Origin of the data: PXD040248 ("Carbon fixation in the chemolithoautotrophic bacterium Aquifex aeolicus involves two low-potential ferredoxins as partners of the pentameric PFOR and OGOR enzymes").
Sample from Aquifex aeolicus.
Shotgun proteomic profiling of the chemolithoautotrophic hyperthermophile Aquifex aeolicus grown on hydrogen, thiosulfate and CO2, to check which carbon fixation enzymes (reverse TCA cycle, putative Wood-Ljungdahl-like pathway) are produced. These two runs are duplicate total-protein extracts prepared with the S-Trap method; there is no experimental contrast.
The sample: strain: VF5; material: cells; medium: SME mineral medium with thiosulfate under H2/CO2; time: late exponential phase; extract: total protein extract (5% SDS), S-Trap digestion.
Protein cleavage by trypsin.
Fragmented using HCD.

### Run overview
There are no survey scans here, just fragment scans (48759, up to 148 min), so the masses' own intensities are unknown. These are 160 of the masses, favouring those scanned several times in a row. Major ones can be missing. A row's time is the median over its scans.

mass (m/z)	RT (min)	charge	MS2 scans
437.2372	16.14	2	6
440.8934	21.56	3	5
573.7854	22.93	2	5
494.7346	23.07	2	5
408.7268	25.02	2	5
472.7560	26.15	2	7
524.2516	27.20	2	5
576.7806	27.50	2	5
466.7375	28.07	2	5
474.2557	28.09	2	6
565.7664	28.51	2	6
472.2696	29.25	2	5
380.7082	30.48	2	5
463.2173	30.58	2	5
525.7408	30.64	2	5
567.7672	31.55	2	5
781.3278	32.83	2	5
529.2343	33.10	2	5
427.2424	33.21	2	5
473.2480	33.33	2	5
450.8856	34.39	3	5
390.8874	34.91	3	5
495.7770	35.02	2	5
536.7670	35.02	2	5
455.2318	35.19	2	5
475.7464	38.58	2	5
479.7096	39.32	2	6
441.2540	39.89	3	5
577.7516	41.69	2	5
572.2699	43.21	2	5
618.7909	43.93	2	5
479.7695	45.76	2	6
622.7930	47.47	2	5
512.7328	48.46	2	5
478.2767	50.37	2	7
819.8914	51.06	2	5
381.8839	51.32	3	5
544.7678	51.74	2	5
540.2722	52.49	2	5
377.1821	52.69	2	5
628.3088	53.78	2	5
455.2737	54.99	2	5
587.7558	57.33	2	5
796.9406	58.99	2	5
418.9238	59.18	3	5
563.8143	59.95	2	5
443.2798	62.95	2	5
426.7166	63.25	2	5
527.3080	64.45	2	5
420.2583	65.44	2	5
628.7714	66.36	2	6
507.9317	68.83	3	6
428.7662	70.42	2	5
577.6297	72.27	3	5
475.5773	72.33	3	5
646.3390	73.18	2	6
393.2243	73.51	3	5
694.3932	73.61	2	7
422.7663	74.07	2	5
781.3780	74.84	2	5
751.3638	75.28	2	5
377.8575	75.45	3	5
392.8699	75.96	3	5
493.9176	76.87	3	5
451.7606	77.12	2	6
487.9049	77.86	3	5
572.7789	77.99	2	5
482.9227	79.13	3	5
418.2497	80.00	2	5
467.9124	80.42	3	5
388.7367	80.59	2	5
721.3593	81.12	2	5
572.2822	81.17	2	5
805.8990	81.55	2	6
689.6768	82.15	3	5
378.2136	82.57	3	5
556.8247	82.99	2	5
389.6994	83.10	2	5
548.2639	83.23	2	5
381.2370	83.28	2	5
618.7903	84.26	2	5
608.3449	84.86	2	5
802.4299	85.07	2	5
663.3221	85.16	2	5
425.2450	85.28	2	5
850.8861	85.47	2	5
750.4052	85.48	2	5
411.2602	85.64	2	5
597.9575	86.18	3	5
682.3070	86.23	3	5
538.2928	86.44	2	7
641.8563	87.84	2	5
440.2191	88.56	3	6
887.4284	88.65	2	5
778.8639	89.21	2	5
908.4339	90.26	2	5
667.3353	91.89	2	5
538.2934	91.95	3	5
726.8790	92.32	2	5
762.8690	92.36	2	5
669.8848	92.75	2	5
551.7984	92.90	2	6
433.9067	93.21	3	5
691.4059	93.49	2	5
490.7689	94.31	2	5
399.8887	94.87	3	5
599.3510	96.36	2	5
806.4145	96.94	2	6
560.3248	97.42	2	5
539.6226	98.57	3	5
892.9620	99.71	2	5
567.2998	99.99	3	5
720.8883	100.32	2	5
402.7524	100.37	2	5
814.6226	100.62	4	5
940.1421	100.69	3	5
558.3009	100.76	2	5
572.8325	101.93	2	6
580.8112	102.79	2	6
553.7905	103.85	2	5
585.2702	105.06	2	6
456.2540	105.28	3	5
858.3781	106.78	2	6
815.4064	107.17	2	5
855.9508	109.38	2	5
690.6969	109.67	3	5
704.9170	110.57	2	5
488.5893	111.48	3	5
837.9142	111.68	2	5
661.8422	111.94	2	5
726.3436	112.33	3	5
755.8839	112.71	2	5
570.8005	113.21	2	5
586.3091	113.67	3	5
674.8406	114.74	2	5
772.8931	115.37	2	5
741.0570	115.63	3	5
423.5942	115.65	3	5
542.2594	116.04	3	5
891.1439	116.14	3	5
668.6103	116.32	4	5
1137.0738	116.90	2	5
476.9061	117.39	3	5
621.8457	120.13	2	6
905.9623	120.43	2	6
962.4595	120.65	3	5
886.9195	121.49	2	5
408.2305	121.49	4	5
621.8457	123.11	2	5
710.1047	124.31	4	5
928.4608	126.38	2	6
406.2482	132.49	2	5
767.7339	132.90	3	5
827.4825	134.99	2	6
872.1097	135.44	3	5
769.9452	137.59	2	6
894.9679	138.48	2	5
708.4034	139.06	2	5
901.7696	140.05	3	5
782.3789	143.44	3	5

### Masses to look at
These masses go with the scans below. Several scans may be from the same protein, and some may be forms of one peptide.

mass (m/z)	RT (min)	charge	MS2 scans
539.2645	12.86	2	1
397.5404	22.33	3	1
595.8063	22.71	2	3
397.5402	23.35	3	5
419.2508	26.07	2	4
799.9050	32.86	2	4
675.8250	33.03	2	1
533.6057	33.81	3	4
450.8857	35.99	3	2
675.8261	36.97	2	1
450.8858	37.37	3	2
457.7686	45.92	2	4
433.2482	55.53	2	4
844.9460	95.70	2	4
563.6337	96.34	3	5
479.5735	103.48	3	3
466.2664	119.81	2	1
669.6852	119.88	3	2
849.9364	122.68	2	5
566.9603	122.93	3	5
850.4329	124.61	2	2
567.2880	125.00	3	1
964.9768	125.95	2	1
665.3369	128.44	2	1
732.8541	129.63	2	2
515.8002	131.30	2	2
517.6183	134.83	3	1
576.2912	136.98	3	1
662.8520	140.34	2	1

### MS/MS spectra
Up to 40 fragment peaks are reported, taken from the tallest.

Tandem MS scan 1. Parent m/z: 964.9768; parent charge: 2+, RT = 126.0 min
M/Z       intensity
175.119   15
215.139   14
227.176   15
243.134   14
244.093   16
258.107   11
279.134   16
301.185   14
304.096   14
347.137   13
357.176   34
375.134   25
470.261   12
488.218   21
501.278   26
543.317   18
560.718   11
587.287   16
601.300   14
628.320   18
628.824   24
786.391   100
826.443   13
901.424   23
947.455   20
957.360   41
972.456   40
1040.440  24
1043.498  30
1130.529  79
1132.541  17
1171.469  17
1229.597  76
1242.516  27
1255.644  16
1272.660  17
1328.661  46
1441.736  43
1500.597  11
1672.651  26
Proposed sequence: MDGAILVVSAADGPMPQTR (highly likely, 90%)
Labelled peaks: 175.119 is y1 +R; 501.278 is y4 +PQT; 786.391 is y7 +GPM; 901.424 is y8 +D; 972.456 is y9 +A; 1043.498 is y10 +A; 1130.529 is y11 +S; 1229.597 is y12 +V; 1328.661 is y13 +V; 1441.736 is y14 +L; 304.096 is b3 +MDG; 375.134 is b4 +A; 488.218 is b5 +I; 601.300 is b6 +L; 347.137 is a4; 227.176 is IL internal; 244.093 is DGA internal; 258.107 is AAD internal; 357.176 is DGAI internal

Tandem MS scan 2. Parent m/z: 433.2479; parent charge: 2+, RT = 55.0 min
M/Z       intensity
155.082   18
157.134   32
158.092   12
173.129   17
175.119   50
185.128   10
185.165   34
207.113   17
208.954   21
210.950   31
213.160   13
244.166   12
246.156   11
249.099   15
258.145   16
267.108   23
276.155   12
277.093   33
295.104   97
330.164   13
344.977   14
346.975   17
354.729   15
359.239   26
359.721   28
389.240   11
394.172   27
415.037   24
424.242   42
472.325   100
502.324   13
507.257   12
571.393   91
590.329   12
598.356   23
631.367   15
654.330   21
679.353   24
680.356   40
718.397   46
Proposed sequence: [+27.9949]-EHVLLAR (highly likely, 85%)
Labelled peaks: 175.119 is y1 +R; 246.156 is y2 +A; 359.239 is y3 +L; 472.325 is y4 +L; 571.393 is y5 +V; 354.729 is y6^2 +H; 295.104 is b2 +[+27.9949]-EH; 394.172 is b3 +V; 507.257 is b4 +L; 158.092 is y1-17; 277.093 is b2-18; 267.108 is a2; 424.242 is p-18^2; 157.134 is LA-28 internal; 185.128 is LA internal; 185.165 is VL-28 internal; 213.160 is VL internal

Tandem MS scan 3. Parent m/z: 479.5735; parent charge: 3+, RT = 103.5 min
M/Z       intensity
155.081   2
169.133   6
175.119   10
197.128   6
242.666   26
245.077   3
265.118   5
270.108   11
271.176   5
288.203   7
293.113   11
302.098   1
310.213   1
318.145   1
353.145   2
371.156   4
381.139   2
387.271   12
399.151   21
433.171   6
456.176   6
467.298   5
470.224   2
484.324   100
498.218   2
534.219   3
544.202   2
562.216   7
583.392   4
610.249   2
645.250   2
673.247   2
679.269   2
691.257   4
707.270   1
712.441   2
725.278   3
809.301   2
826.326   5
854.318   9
Proposed sequence: YEYPGDEVPVIR (almost certain, 99%)
Labelled peaks: 175.119 is y1 +R; 288.203 is y2 +I; 387.271 is y3 +V; 484.324 is y4 +P; 242.666 is y4^2; 583.392 is y5 +V; 712.441 is y6 +E; 293.113 is b2 +YE; 456.176 is b3 +Y; 610.249 is b5 +PG; 725.278 is b6 +D; 854.318 is b7 +E; 271.176 is y2-17; 467.298 is y4-17; 707.270 is b6-18; 265.118 is a2; 826.326 is a7; 155.081 is PG internal; 169.133 is VP-28 internal; 197.128 is VP internal; 245.077 is DE internal; 270.108 is PGD internal; 302.098 is GDE internal; 310.213 is PVI internal; 318.145 is YPG internal; 399.151 is PGDE internal; 433.171 is YPGD internal; 498.218 is PGDEV internal

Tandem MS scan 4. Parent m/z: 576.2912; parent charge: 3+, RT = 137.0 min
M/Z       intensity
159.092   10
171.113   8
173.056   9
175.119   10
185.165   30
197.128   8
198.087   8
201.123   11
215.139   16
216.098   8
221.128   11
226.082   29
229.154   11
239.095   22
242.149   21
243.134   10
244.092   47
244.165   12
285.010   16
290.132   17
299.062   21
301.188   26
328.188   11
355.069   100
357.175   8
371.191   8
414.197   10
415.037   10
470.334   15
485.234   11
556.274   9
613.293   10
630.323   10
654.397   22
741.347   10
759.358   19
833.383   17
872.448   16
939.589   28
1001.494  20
Proposed sequence: [+27.9949]-GSALGALQELEQNSPGK (highly likely, 90%)
Labelled peaks: 301.188 is y3 +PGK; 630.323 is y6 +QNS; 759.358 is y7 +E; 872.448 is y8 +L; 1001.494 is y9 +E; 173.056 is b2 +[+27.9949]-GS; 244.092 is b3 +A; 357.175 is b4 +L; 414.197 is b5 +G; 485.234 is b6 +A; 371.191 is y4-17; 613.293 is y6-17; 741.347 is y7-18; 556.274 is y10-18^2; 226.082 is b3-18; 216.098 is a3; 242.149 is ALG internal

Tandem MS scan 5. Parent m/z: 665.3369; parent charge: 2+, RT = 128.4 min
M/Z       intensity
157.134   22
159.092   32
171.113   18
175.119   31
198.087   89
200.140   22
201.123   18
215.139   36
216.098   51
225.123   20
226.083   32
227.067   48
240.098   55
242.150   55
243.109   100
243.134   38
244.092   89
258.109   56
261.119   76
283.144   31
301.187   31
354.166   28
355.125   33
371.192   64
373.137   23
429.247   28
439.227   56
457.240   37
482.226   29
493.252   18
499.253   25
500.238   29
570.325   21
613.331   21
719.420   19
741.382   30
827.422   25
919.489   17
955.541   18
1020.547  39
Proposed sequence: GSALGALQELEQN (highly likely, 90%)
Labelled peaks: 261.119 is y2 +QN; 216.098 is b3 +GSA; 457.240 is b6 +LGA; 570.325 is b7 +L; 827.422 is b9 +QE; 243.109 is y2-18; 244.092 is y2-17; 373.137 is y3-17; 198.087 is b3-18; 439.227 is b6-18; 429.247 is a6; 242.150 is ALG internal; 371.192 is LQE internal; 500.238 is QELE internal

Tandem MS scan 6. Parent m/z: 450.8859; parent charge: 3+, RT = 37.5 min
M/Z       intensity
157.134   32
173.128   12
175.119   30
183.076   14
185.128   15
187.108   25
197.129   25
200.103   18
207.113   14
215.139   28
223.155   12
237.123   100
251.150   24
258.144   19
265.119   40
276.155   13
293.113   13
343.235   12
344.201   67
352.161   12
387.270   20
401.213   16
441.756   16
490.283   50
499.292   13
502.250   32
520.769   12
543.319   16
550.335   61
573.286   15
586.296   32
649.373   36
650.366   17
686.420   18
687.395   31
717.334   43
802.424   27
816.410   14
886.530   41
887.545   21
Proposed sequence: YEEIDKAPEEK (highly likely, 90%)
Labelled peaks: 276.155 is y2 +EK; 502.250 is y4 +PE; 573.286 is y5 +A; 816.410 is y7 +DK; 293.113 is b2 +YE; 258.144 is y2-18; 520.769 is y9-18^2; 265.119 is a2

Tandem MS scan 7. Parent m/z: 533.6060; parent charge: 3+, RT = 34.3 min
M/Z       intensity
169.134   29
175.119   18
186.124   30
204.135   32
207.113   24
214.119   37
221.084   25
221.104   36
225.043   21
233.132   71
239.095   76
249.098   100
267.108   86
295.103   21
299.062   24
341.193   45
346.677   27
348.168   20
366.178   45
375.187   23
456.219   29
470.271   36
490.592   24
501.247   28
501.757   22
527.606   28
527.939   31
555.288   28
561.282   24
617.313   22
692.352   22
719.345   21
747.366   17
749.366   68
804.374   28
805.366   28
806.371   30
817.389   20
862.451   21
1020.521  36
Proposed sequence: EHVNVGTIGHVDHGK (almost certain, 99%)
Labelled peaks: 204.135 is y2 +GK; 341.193 is y3 +H; 456.219 is y4 +D; 555.288 is y5 +V; 692.352 is y6 +H; 346.677 is y6^2; 749.366 is y7 +G; 375.187 is y7^2; 862.451 is y8 +I; 1020.521 is y10 +GT; 617.313 is y12^2 +NV; 490.592 is y14^3 +HV; 267.108 is b2 +EH; 366.178 is b3 +V; 186.124 is y2-18; 501.757 is y10-18^2; 249.098 is b2-18; 348.168 is b3-18; 561.282 is b5-18; 719.345 is b7-18; 527.606 is p-18^3; 214.119 is VN internal; 527.939 is p-18^3 13C

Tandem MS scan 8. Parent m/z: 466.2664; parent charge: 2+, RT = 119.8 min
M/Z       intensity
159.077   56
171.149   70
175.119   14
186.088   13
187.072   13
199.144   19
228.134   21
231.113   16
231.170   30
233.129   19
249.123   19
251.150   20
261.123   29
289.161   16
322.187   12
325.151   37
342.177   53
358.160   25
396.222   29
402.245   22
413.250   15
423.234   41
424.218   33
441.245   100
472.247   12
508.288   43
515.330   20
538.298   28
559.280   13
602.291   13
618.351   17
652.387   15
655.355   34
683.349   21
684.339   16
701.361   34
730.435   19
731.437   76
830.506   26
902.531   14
Proposed sequence: QVNVPYIV (almost certain, 98%)
Labelled peaks: 231.170 is y2 +IV; 228.134 is b2 +QV; 342.177 is b3 +N; 441.245 is b4 +V; 538.298 is b5 +P; 701.361 is b6 +Y; 325.151 is b3-17; 423.234 is b4-18; 424.218 is b4-17; 683.349 is b6-18; 684.339 is b6-17; 413.250 is a4

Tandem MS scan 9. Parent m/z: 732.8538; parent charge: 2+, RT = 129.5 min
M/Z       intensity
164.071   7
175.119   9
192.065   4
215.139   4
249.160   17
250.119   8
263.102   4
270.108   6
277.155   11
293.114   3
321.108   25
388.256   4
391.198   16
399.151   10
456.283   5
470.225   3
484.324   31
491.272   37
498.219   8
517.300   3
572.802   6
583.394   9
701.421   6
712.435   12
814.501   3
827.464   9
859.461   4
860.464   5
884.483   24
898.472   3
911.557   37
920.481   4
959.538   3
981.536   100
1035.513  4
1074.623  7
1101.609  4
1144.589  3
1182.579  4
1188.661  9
Against scan 3, the neutral mass is about 27.99 Da heavier. Recurring here: that scan's y1, y4, y5 and y6. Moved by the same mass: scan 3's b2 to 321.108.
Proposed sequence: [+27.9949]-YEYPGDEVPVIR (highly likely, 85%)
Labelled peaks: 175.119 is y1 +R; 484.324 is y4 +PVI; 583.394 is y5 +V; 712.435 is y6 +E; 827.464 is y7 +D; 884.483 is y8 +G; 981.536 is y9 +P; 491.272 is y9^2; 572.802 is y10^2 +Y; 192.065 is b1 +[+27.9949]-Y; 321.108 is b2 +E; 164.071 is a1; 293.114 is a2; 270.108 is PGD internal; 399.151 is PGDE internal; 498.219 is PGDEV internal

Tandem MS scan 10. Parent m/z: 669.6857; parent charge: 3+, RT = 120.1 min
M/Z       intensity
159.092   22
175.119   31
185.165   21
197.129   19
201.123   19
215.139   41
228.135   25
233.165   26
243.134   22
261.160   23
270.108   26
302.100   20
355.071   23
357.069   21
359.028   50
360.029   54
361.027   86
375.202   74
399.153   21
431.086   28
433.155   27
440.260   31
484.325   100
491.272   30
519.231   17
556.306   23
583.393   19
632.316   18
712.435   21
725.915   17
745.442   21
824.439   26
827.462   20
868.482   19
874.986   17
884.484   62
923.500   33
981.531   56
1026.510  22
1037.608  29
Against scan 3, the neutral mass is about 570.34 Da heavier. The peaks in common include that scan's y1, y4, y5 and y6. Shifted by that mass: that scan's b3 to 1026.510 (b8 here).
Proposed sequence: ELLSKYEYPGDEVPVIR (almost certain, 99%)
Labelled peaks: 175.119 is y1 +R; 484.325 is y4 +PVI; 583.393 is y5 +V; 712.435 is y6 +E; 827.462 is y7 +D; 884.484 is y8 +G; 981.531 is y9 +P; 491.272 is y9^2; 243.134 is b2 +EL; 1026.510 is b8; 215.139 is a2; 270.108 is PGD internal; 302.100 is GDE internal; 399.153 is PGDE internal

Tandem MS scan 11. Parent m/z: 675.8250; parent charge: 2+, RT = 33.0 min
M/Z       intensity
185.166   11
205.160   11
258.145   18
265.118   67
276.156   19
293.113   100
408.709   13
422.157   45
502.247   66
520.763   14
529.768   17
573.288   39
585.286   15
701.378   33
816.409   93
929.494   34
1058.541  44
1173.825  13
Same neutral mass as scan 6, at another charge, but 5 min earlier. Recurring here: that scan's b2, y2, y4, y5 and y7.
Proposed sequence: YEEIDKAPEEK (almost certain, 99%)
Labelled peaks: 276.156 is y2 +EK; 502.247 is y4 +PE; 573.288 is y5 +A; 701.378 is y6 +K; 816.409 is y7 +D; 408.709 is y7^2; 929.494 is y8 +I; 1058.541 is y9 +E; 529.768 is y9^2; 293.113 is b2 +YE; 422.157 is b3 +E; 258.145 is y2-18; 520.763 is y9-18^2; 585.286 is y10-18^2; 265.118 is a2

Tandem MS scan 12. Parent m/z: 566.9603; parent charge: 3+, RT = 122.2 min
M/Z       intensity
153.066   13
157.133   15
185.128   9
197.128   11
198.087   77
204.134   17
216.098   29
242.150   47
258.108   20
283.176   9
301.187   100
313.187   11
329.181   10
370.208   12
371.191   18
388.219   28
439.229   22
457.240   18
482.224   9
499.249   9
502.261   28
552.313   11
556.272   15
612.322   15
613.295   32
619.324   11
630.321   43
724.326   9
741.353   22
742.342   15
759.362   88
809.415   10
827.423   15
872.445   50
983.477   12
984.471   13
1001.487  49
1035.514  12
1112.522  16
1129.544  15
Relative to scan 4, the neutral mass is about 27.99 Da lighter. Recurring here: scan 4's y3, y6, y7, y8 and y9. Moved by the same mass: scan 4's b3 to 216.098, b4 to 329.181, b6 to 457.240.
Proposed sequence: GSALGALQELEQNSPGK (almost certain, 99%)
Labelled peaks: 204.134 is y2 +GK; 301.187 is y3 +P; 388.219 is y4 +S; 502.261 is y5 +N; 630.321 is y6 +Q; 759.362 is y7 +E; 872.445 is y8 +L; 1001.487 is y9 +E; 1129.544 is y10 +Q; 216.098 is b3 +GSA; 329.181 is b4 +L; 457.240 is b6 +GA; 827.423 is b9 +LQE; 283.176 is y3-18; 370.208 is y4-18; 371.191 is y4-17; 613.295 is y6-17; 741.353 is y7-18; 742.342 is y7-17; 983.477 is y9-18; 984.471 is y9-17; 1112.522 is y10-17; 556.272 is y10-18^2; 198.087 is b3-18; 439.229 is b6-18; 552.313 is b7-18; 809.415 is b9-18; 157.133 is AL-28 internal; 185.128 is AL internal; 242.150 is LQ internal; 258.108 is QE internal; 313.187 is ALQ internal

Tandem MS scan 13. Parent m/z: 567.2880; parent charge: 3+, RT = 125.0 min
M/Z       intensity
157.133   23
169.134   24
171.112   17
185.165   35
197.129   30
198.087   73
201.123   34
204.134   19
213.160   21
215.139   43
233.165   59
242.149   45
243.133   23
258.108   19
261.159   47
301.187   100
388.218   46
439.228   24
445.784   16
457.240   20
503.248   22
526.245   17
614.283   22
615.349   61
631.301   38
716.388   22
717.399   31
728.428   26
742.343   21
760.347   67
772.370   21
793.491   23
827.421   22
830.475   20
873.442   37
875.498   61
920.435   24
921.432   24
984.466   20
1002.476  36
Relative to scan 12, this peptide measures about 0.98 Da heavier. The peaks in common include that scan's b6, b9, y2, y3 and y4. Moved by the same mass: scan 12's y5 to 503.248, y6 to 631.301, y7 to 760.347, y8 to 873.442, y9 to 1002.476.
Proposed sequence: GSALGALQELEQN[+0.9840]SPGK (almost certain, 98%)
Labelled peaks: 204.134 is y2 +GK; 301.187 is y3 +P; 388.218 is y4 +S; 503.248 is y5 +N[+0.9840]; 631.301 is y6 +Q; 760.347 is y7 +E; 873.442 is y8 +L; 1002.476 is y9 +E; 457.240 is b6; 827.421 is b9 +LQE; 614.283 is y6-17; 742.343 is y7-18; 984.466 is y9-18; 198.087 is b3-18; 439.228 is b6-18; 171.112 is LG internal; 215.139 is EL-28 internal; 242.149 is LQ internal; 243.133 is EL internal; 258.108 is QE internal

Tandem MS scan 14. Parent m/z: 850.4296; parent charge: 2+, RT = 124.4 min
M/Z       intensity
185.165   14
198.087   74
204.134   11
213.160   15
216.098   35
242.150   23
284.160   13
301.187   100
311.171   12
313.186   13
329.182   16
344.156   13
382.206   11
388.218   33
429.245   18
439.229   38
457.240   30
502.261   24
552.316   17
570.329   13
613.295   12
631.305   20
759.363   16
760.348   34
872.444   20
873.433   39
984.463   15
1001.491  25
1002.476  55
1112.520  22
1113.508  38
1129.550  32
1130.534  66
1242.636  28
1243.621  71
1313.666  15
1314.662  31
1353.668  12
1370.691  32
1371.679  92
Same neutral mass as scan 13, at another charge. A modification may sit on another residue here, which would move the fragments between the two sites. Shared peaks include that scan's b6, y2, y3, y4, y6, y7, y8 and y9.
Proposed sequence: GSALGALQELEQ[+0.9840]NSPGK (highly likely, 85%) or GSALGALQELEQN[+0.9840]SPGK (less likely, 10%)
Localization is not certain.
Labelled peaks under the best match: 204.134 is y2 +GK; 301.187 is y3 +P; 388.218 is y4 +S; 502.261 is y5 +N; 631.305 is y6 +Q[+0.9840]; 760.348 is y7 +E; 873.433 is y8 +L; 1002.476 is y9 +E; 1130.534 is y10 +Q; 1243.621 is y11 +L; 1314.662 is y12 +A; 1371.679 is y13 +G; 216.098 is b3 +GSA; 329.182 is b4 +L; 457.240 is b6 +GA; 570.329 is b7 +L; 284.160 is y3-17; 613.295 is y6-18; 984.463 is y9-18; 1112.520 is y10-18; 1113.508 is y10-17; 1353.668 is y13-18; 198.087 is b3-18; 311.171 is b4-18; 439.229 is b6-18; 552.316 is b7-18; 429.245 is a6; 242.150 is LQ internal; 313.186 is ALQ internal

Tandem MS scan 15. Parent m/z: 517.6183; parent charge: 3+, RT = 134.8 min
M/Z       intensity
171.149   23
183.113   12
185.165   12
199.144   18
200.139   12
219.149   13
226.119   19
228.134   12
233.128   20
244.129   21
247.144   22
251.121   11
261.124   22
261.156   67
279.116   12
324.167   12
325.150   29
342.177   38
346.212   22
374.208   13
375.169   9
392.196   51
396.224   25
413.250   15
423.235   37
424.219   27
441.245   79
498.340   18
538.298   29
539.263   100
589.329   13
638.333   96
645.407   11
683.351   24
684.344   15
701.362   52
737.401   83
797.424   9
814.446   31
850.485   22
Against scan 8, the neutral mass is about 619.31 Da heavier. Shared peaks include that scan's b2, b3, b4, b5 and b6. Shifted by that mass: that scan's y2 to 850.485 (y7 here).
Proposed sequence: QVNVPYIVVFMNK (almost certain, 99%)
Labelled peaks: 261.156 is y2 +NK; 392.196 is y3 +M; 539.263 is y4 +F; 638.333 is y5 +V; 737.401 is y6 +V; 850.485 is y7 +I; 228.134 is b2 +QV; 342.177 is b3 +N; 441.245 is b4 +V; 538.298 is b5 +P; 701.362 is b6 +Y; 814.446 is b7 +I; 244.129 is y2-17; 375.169 is y3-17; 324.167 is b3-18; 325.150 is b3-17; 423.235 is b4-18; 424.219 is b4-17; 683.351 is b6-18; 797.424 is b7-17; 200.139 is a2; 413.250 is a4; 171.149 is VV-28 internal; 199.144 is VV internal; 219.149 is VF-28 internal; 233.128 is PY-28 internal; 247.144 is VF internal; 251.121 is FM-28 internal; 261.124 is PY internal; 279.116 is FM internal; 346.212 is VVF internal; 374.208 is PYI internal

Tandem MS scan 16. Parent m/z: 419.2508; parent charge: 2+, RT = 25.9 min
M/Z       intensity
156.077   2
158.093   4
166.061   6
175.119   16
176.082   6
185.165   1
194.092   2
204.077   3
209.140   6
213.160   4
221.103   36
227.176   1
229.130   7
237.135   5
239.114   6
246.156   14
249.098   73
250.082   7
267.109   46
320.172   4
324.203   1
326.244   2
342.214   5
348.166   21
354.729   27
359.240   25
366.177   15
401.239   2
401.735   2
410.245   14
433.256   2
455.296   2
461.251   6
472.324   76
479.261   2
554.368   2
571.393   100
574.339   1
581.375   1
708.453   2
Against scan 2, the neutral mass is about 27.99 Da lighter. Recurring here: scan 2's y1, y2, y3, y4, y5 and y6^2. Moved by the same mass: that scan's b2 to 267.109, b3 to 366.177, b4 to 479.261.
Proposed sequence: EHVLLAR (almost certain, 99%)
Labelled peaks: 175.119 is y1 +R; 246.156 is y2 +A; 359.240 is y3 +L; 472.324 is y4 +L; 571.393 is y5 +V; 708.453 is y6 +H; 354.729 is y6^2; 267.109 is b2 +EH; 366.177 is b3 +V; 479.261 is b4 +L; 158.093 is y1-17; 229.130 is y2-17; 342.214 is y3-17; 455.296 is y4-17; 554.368 is y5-17; 249.098 is b2-18; 348.166 is b3-18; 461.251 is b4-18; 574.339 is b5-18; 239.114 is a2; 410.245 is p-18^2; 185.165 is VL-28 internal; 209.140 is HV-28 internal; 213.160 is VL internal; 227.176 is LL internal; 237.135 is HV internal; 326.244 is VLL internal

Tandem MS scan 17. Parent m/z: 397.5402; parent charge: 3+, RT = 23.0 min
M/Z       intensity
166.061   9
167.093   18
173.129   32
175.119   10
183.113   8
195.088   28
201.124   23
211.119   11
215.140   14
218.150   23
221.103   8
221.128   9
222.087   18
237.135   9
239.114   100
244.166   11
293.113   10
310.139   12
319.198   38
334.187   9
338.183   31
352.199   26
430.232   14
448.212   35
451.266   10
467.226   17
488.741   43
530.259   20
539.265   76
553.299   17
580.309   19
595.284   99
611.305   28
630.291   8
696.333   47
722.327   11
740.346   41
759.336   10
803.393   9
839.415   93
Proposed sequence: ITHVEYETAK (almost certain, 99%)
Labelled peaks: 218.150 is y2 +AK; 319.198 is y3 +T; 611.305 is y5 +YE; 740.346 is y6 +E; 839.415 is y7 +V; 488.741 is y8^2 +H; 539.265 is y9^2 +T; 215.140 is b2 +IT; 352.199 is b3 +H; 451.266 is b4 +V; 580.309 is b5 +E; 201.124 is y2-17; 430.232 is y4-18; 530.259 is y9-18^2; 334.187 is b3-18; 211.119 is TH-28 internal; 221.103 is TH-18 internal; 237.135 is HV internal; 239.114 is TH internal; 293.113 is EY internal; 338.183 is THV internal; 467.226 is THVE internal

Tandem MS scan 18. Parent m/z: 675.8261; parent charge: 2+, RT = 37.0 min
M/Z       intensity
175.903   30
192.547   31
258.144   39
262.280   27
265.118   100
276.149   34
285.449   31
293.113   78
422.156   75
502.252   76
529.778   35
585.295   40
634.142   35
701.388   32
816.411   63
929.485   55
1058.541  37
Same neutral mass as scan 6, at another charge. The peaks in common include scan 6's b2, y4 and y7.
Proposed sequence: YEEIDKAPEEK (almost certain, 99%)
Labelled peaks: 502.252 is y4; 701.388 is y6 +KA; 816.411 is y7 +D; 929.485 is y8 +I; 1058.541 is y9 +E; 529.778 is y9^2; 293.113 is b2 +YE; 422.156 is b3 +E; 258.144 is y2-18; 585.295 is y10-18^2; 265.118 is a2

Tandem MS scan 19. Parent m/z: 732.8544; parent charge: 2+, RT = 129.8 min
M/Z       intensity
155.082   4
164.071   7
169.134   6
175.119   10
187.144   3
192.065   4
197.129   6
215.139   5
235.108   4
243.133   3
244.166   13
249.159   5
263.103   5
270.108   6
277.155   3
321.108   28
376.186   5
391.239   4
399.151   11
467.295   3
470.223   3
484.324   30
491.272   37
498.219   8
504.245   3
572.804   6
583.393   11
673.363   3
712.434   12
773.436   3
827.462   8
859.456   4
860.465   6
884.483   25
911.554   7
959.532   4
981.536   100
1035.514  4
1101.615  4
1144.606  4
The same precursor as scan 9 and at about the same time. Shared peaks include that scan's y4, y5, y6, y7, y8, y9, y9^2 and y10^2.
Proposed sequence: [+27.9949]-YEYPGDEVPVIR (highly likely, 85%)
Labelled peaks: 175.119 is y1 +R; 484.324 is y4 +PVI; 583.393 is y5 +V; 712.434 is y6 +E; 827.462 is y7 +D; 884.483 is y8 +G; 981.536 is y9 +P; 491.272 is y9^2; 1144.606 is y10 +Y; 572.804 is y10^2; 192.065 is b1 +[+27.9949]-Y; 321.108 is b2 +E; 467.295 is y4-17; 164.071 is a1; 155.082 is PG internal; 169.134 is VP-28 internal; 197.129 is VP internal; 270.108 is PGD internal; 399.151 is PGDE internal; 498.219 is PGDEV internal

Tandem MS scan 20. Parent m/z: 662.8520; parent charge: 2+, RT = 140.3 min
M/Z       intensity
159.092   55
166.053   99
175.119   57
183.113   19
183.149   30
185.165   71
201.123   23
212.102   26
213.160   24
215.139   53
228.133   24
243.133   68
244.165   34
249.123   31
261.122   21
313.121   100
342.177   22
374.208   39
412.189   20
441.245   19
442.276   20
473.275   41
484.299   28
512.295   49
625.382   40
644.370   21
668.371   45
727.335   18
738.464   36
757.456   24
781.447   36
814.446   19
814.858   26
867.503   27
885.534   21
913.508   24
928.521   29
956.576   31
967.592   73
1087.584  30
Against scan 15, the neutral mass is about 226.14 Da lighter. Recurring here: that scan's b2, b3, b4 and b7. Shifted by that mass: that scan's y3 to 166.053 (y1 here), y4 to 313.121 (y2 here), y5 to 412.189 (y3 here).
Proposed sequence: QVNVPYIVVFM[+15.9949] (highly likely, 95%)
Labelled peaks: 166.053 is y1 +M[+15.9949]; 313.121 is y2 +F; 412.189 is y3 +V; 228.133 is b2 +QV; 342.177 is b3 +N; 441.245 is b4 +V; 814.446 is b7 +PYI; 913.508 is b8 +V; 249.123 is y2-64; 374.208 is PYI internal; 473.275 is VPYI internal

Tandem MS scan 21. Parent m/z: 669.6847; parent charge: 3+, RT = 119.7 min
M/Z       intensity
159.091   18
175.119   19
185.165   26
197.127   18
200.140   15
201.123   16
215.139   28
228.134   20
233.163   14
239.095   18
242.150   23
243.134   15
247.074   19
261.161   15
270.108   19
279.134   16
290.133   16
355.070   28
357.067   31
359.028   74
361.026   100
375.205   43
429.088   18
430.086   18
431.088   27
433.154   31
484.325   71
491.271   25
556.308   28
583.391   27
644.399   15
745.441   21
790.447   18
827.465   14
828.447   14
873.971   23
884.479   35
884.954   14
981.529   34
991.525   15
The same precursor as scan 10 and at about the same time. The peaks in common include that scan's b2, y1, y4, y5, y7, y8, y9 and y9^2.
Proposed sequence: ELLSKYEYPGDEVPVIR (highly likely, 90%)
Labelled peaks: 175.119 is y1 +R; 484.325 is y4 +PVI; 583.391 is y5 +V; 827.465 is y7 +DE; 884.479 is y8 +G; 981.529 is y9 +P; 491.271 is y9^2; 243.134 is b2 +EL; 215.139 is a2; 270.108 is PGD internal

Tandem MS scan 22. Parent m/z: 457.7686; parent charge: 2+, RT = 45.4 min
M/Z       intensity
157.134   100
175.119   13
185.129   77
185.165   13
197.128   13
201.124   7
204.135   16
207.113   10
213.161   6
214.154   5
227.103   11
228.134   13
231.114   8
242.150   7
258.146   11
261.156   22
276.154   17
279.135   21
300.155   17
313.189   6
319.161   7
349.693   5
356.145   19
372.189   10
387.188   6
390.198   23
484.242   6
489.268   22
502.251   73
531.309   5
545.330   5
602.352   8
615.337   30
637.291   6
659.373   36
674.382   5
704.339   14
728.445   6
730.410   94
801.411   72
Proposed sequence: LAAGLVEGGK (almost certain, 99%)
Labelled peaks: 204.135 is y2 +GK; 261.156 is y3 +G; 390.198 is y4 +E; 489.268 is y5 +V; 602.352 is y6 +L; 659.373 is y7 +G; 730.410 is y8 +A; 185.129 is b2 +LA; 313.189 is b4 +AG; 372.189 is y4-18; 157.134 is a2; 185.165 is LV-28 internal; 213.161 is LV internal; 242.150 is AGL internal

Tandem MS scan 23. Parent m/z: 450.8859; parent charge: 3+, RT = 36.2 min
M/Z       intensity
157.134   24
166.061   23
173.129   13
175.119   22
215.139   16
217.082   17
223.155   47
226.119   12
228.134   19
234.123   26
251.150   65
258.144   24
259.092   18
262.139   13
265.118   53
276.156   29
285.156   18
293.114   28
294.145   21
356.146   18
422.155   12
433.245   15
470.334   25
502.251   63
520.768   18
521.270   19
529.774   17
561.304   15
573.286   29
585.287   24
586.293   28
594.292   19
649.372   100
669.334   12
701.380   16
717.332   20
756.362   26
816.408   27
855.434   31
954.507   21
The same precursor as scan 6. The peaks in common include scan 6's b2, y2, y4, y5 and y7.
Proposed sequence: YEEIDKAPEEK (almost certain, 99%)
Labelled peaks: 276.156 is y2 +EK; 502.251 is y4 +PE; 573.286 is y5 +A; 701.380 is y6 +K; 816.408 is y7 +D; 529.774 is y9^2 +EI; 594.292 is y10^2 +E; 293.114 is b2 +YE; 422.155 is b3 +E; 258.144 is y2-18; 520.768 is y9-18^2; 585.287 is y10-18^2; 265.118 is a2; 356.146 is PEE internal; 521.270 is y9-18^2 13C
Likely also present: LGGAVVVSSHSPNK, charge 3, m/z 451.25; its peaks: 228.134 is b3; 669.334 is y6; 756.362 is y7; 855.434 is y8

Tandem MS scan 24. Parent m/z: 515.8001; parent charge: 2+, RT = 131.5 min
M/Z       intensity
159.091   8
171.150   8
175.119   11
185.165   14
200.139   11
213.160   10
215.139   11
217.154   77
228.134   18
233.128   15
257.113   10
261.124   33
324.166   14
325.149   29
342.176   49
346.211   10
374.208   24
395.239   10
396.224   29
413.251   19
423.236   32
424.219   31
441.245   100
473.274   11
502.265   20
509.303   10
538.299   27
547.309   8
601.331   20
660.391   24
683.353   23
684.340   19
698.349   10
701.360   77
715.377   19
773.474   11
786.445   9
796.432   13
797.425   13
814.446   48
Compared with scan 8, this peptide measures about 99.07 Da heavier. The peaks in common include that scan's b2, b3, b4, b5 and b6.
Proposed sequence: QVNVPYIVV (almost certain, 99%)
Labelled peaks: 217.154 is y2 +VV; 228.134 is b2 +QV; 342.176 is b3 +N; 441.245 is b4 +V; 538.299 is b5 +P; 701.360 is b6 +Y; 814.446 is b7 +I; 786.445 is y7-17; 324.166 is b3-18; 325.149 is b3-17; 423.236 is b4-18; 424.219 is b4-17; 683.353 is b6-18; 684.340 is b6-17; 796.432 is b7-18; 797.425 is b7-17; 200.139 is a2; 413.251 is a4; 185.165 is IV-28 internal; 213.160 is IV internal; 233.128 is PY-28 internal; 261.124 is PY internal; 374.208 is PYI internal; 473.274 is VPYI internal

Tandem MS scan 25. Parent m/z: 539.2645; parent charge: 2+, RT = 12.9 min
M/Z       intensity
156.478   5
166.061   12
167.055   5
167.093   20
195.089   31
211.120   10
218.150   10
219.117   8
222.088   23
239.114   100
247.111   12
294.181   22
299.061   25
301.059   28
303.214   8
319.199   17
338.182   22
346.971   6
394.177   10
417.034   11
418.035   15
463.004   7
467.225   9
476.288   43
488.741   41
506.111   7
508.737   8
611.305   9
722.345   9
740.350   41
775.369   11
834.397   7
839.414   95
Compared with scan 17, the neutral mass is about 113.08 Da lighter. Recurring here: scan 17's y2, y3, y5, y6, y7 and y8^2. Moved by the same mass: scan 17's b3 to 239.114 (b2 here), b4 to 338.182 (b3 here), b5 to 467.225 (b4 here).
Proposed sequence: THVEYETAK (almost certain, 99%)
Labelled peaks: 218.150 is y2 +AK; 319.199 is y3 +T; 611.305 is y5 +YE; 740.350 is y6 +E; 839.414 is y7 +V; 488.741 is y8^2 +H; 239.114 is b2 +TH; 338.182 is b3 +V; 467.225 is b4 +E; 211.120 is a2

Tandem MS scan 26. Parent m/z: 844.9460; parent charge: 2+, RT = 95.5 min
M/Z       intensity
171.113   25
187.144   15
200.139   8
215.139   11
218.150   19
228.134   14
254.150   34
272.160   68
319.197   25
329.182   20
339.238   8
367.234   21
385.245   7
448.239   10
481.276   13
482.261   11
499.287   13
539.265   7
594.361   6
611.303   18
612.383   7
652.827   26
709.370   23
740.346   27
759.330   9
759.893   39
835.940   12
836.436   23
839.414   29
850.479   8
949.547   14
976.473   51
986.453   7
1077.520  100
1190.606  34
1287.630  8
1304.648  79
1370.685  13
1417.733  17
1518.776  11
Against scan 17, this peptide measures about 498.28 Da heavier. The peaks in common include scan 17's y2, y3, y5, y6, y7 and y9^2. Shifted by that mass: that scan's b3 to 850.479 (b8 here), b4 to 949.547 (b9 here).
Proposed sequence: GITINITHVEYETAK (almost certain, 99%)
Labelled peaks: 218.150 is y2 +AK; 319.197 is y3 +T; 448.239 is y4 +E; 611.303 is y5 +Y; 740.346 is y6 +E; 839.414 is y7 +V; 976.473 is y8 +H; 1077.520 is y9 +T; 539.265 is y9^2; 1190.606 is y10 +I; 1304.648 is y11 +N; 652.827 is y11^2; 1417.733 is y12 +I; 709.370 is y12^2; 1518.776 is y13 +T; 759.893 is y13^2; 171.113 is b2 +GI; 272.160 is b3 +T; 385.245 is b4 +I; 499.287 is b5 +N; 850.479 is b8 +ITH; 949.547 is b9 +V; 1370.685 is b12 +EYE; 200.139 is y2-18; 1287.630 is y11-17; 254.150 is b3-18; 367.234 is b4-18; 481.276 is b5-18; 482.261 is b5-17; 594.361 is b6-18; 835.940 is p-18^2; 836.436 is p-17^2; 187.144 is IT-28 internal; 215.139 is IT internal; 228.134 is IN internal; 329.182 is TIN internal

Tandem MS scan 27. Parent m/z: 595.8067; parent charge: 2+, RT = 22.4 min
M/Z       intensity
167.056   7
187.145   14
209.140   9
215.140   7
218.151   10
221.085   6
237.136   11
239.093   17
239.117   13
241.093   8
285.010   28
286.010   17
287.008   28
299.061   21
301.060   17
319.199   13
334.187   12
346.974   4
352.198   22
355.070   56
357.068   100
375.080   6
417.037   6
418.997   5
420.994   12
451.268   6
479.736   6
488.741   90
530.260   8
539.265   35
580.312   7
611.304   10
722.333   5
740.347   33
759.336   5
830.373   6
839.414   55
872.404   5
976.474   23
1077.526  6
The same neutral mass as scan 17, in a different charge state. Shared peaks include scan 17's b5, y2, y3, y5, y6, y7, y8^2 and y9^2.
Proposed sequence: ITHVEYETAK (almost certain, 99%)
Labelled peaks: 218.151 is y2 +AK; 319.199 is y3 +T; 611.304 is y5 +YE; 740.347 is y6 +E; 839.414 is y7 +V; 976.474 is y8 +H; 488.741 is y8^2; 1077.526 is y9 +T; 539.265 is y9^2; 215.140 is b2 +IT; 352.198 is b3 +H; 451.268 is b4 +V; 580.312 is b5 +E; 722.333 is y6-18; 479.736 is y8-18^2; 530.260 is y9-18^2; 334.187 is b3-18; 187.145 is a2; 209.140 is HV-28 internal; 237.136 is HV internal; 239.117 is TH internal

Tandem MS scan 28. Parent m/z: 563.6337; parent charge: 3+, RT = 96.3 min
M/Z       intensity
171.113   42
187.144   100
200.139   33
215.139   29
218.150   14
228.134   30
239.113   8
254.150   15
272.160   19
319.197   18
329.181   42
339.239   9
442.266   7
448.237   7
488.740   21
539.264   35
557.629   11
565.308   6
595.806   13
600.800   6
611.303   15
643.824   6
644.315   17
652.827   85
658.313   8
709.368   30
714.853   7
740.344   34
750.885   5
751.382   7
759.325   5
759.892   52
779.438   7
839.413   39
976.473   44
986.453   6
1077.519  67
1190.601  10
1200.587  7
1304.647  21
The same neutral mass as scan 26, at another charge. Shared peaks include that scan's y8, y9, y9^2, y10, y11, y11^2, y12^2 and y13^2.
Proposed sequence: GITINITHVEYETAK (almost certain, 99%)
Labelled peaks: 218.150 is y2 +AK; 319.197 is y3 +T; 448.237 is y4 +E; 611.303 is y5 +Y; 740.344 is y6 +E; 839.413 is y7 +V; 976.473 is y8 +H; 488.740 is y8^2; 1077.519 is y9 +T; 539.264 is y9^2; 1190.601 is y10 +I; 595.806 is y10^2; 1304.647 is y11 +N; 652.827 is y11^2; 709.368 is y12^2 +I; 759.892 is y13^2 +T; 171.113 is b2 +GI; 272.160 is b3 +T; 200.139 is y2-18; 643.824 is y11-18^2; 644.315 is y11-17^2; 750.885 is y13-18^2; 751.382 is y13-17^2; 254.150 is b3-18; 557.629 is p-18^3; 187.144 is IT-28 internal; 215.139 is IT internal; 228.134 is IN internal; 239.113 is TH internal; 329.181 is TIN internal; 442.266 is ITIN internal

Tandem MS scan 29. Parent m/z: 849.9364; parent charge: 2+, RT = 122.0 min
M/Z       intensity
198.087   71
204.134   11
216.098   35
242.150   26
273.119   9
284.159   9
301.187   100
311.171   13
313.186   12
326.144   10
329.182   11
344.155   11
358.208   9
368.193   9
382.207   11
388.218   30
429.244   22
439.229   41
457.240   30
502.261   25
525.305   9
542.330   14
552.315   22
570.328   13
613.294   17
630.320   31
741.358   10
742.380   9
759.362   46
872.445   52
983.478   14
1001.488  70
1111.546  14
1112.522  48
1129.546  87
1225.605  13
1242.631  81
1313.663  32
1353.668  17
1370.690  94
Same neutral mass as scan 12, in a different charge state and at about the same time. Shared peaks include scan 12's y3, y4, y5, y6, y7, y8, y9 and y10.
Proposed sequence: GSALGALQELEQNSPGK (almost certain, 99%)
Labelled peaks: 204.134 is y2 +GK; 301.187 is y3 +P; 388.218 is y4 +S; 502.261 is y5 +N; 630.320 is y6 +Q; 759.362 is y7 +E; 872.445 is y8 +L; 1001.488 is y9 +E; 1129.546 is y10 +Q; 1242.631 is y11 +L; 1313.663 is y12 +A; 1370.690 is y13 +G; 216.098 is b3 +GSA; 329.182 is b4 +L; 457.240 is b6 +GA; 570.328 is b7 +L; 284.159 is y3-17; 613.294 is y6-17; 741.358 is y7-18; 983.478 is y9-18; 1111.546 is y10-18; 1112.522 is y10-17; 1225.605 is y11-17; 1353.668 is y13-17; 198.087 is b3-18; 311.171 is b4-18; 368.193 is b5-18; 439.229 is b6-18; 552.315 is b7-18; 429.244 is a6; 542.330 is a7; 242.150 is LQ internal; 313.186 is ALQ internal

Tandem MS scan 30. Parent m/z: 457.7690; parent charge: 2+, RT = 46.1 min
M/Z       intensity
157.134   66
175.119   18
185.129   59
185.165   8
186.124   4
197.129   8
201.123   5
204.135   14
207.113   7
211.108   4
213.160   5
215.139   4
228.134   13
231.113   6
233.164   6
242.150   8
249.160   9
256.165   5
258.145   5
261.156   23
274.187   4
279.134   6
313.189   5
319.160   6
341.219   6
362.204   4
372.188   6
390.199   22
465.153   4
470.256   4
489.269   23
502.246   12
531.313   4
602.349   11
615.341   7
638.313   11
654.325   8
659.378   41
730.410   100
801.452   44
The same precursor as scan 22. Shared peaks include scan 22's b4, y2, y3, y4, y5, y6, y7 and y8.
Proposed sequence: LAAGLVEGGK (almost certain, 99%)
Labelled peaks: 204.135 is y2 +GK; 261.156 is y3 +G; 390.199 is y4 +E; 489.269 is y5 +V; 602.349 is y6 +L; 659.378 is y7 +G; 730.410 is y8 +A; 801.452 is y9 +A; 185.129 is b2 +LA; 256.165 is b3 +A; 313.189 is b4 +G; 186.124 is y2-18; 372.188 is y4-18; 157.134 is a2; 185.165 is LV-28 internal; 213.160 is LV internal; 242.150 is AGL internal; 341.219 is AGLV internal

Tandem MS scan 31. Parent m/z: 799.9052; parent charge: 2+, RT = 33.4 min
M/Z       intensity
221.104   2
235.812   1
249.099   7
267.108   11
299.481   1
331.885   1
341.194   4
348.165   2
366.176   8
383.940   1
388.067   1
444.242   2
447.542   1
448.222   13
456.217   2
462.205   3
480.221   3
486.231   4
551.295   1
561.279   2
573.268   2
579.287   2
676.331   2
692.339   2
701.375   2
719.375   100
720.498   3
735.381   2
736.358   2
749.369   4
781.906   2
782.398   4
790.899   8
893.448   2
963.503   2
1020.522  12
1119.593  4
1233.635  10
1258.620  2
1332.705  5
The same neutral mass as scan 7, at another charge. Shared peaks include that scan's b2, b3, y3, y4, y6, y7 and y10.
Proposed sequence: EHVNVGTIGHVDHGK (almost certain, 99%)
Labelled peaks: 341.194 is y3 +HGK; 456.217 is y4 +D; 692.339 is y6 +HV; 749.369 is y7 +G; 963.503 is y9 +TI; 1020.522 is y10 +G; 1119.593 is y11 +V; 1233.635 is y12 +N; 1332.705 is y13 +V; 735.381 is y14^2 +H; 267.108 is b2 +EH; 366.176 is b3 +V; 480.221 is b4 +N; 579.287 is b5 +V; 1258.620 is b12; 551.295 is y11-18^2; 249.099 is b2-18; 348.165 is b3-18; 462.205 is b4-18; 561.279 is b5-18; 790.899 is p-18^2

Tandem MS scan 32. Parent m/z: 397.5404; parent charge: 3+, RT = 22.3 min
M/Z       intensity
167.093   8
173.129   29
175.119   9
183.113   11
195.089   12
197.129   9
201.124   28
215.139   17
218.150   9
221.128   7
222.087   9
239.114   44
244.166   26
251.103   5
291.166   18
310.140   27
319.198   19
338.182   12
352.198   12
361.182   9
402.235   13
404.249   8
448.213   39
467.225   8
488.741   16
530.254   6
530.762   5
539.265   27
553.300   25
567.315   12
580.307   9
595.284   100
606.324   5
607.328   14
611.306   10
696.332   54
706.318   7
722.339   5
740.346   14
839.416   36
Same neutral mass as scan 27, in a different charge state and at about the same time. Recurring here: scan 27's b5, y2, y3, y5, y6, y7, y8^2 and y9^2.
Proposed sequence: ITHVEYETAK (almost certain, 99%)
Labelled peaks: 218.150 is y2 +AK; 319.198 is y3 +T; 611.306 is y5 +YE; 740.346 is y6 +E; 839.416 is y7 +V; 488.741 is y8^2 +H; 539.265 is y9^2 +T; 215.139 is b2 +IT; 352.198 is b3 +H; 580.307 is b5 +VE; 201.124 is y2-17; 722.339 is y6-18; 197.129 is b2-18; 338.182 is THV internal; 467.225 is THVE internal

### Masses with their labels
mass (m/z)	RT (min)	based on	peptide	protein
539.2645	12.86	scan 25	THVEYETAK	tufA
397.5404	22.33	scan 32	ITHVEYETAK	tufA
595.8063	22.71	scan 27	ITHVEYETAK	tufA
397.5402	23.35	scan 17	ITHVEYETAK	tufA
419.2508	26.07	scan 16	EHVLLAR	tufA
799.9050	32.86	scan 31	EHVNVGTIGHVDHGK	tufA
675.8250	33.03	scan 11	YEEIDKAPEEK	tufA
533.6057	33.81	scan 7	EHVNVGTIGHVDHGK	tufA
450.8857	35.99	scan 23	YEEIDKAPEEK	tufA
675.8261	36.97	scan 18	YEEIDKAPEEK	tufA
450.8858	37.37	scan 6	YEEIDKAPEEK	tufA
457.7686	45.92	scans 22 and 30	LAAGLVEGGK	tufA
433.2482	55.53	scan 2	[+27.9949]-EHVLLAR	tufA
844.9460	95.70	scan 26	GITINITHVEYETAK	tufA
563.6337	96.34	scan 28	GITINITHVEYETAK	tufA
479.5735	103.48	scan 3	YEYPGDEVPVIR	tufA
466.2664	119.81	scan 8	QVNVPYIV	tufA
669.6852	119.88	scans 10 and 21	ELLSKYEYPGDEVPVIR	tufA
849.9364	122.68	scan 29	GSALGALQELEQNSPGK	tufA
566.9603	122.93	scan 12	GSALGALQELEQNSPGK	tufA
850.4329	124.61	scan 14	GSALGALQELEQ[+0.9840]NSPGK (site uncertain)	tufA
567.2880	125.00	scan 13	GSALGALQELEQN[+0.9840]SPGK	tufA
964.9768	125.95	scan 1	MDGAILVVSAADGPMPQTR	tufA
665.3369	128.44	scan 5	GSALGALQELEQN	tufA
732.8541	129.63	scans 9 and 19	[+27.9949]-YEYPGDEVPVIR	tufA
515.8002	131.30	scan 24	QVNVPYIVV	tufA
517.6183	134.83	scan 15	QVNVPYIVVFMNK	tufA
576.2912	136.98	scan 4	[+27.9949]-GSALGALQELEQNSPGK	tufA
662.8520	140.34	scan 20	QVNVPYIVVFM[+15.9949]	tufA

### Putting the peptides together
- Scans 1, 2, 3, 4, 5, 6, 7, 8, 9, 10, 11, 12, 13, 14, 15, 16, 17, 18, 19, 20, 21, 22, 23, 24, 25, 26, 27, 28, 29, 30, 31 and 32: 16 peptides of Elongation factor Tu (tufA, O66429). These scans cover residues 11-25, 36-45, 51-61, 64-78, 103-141 and 160-193 of its 405 residues.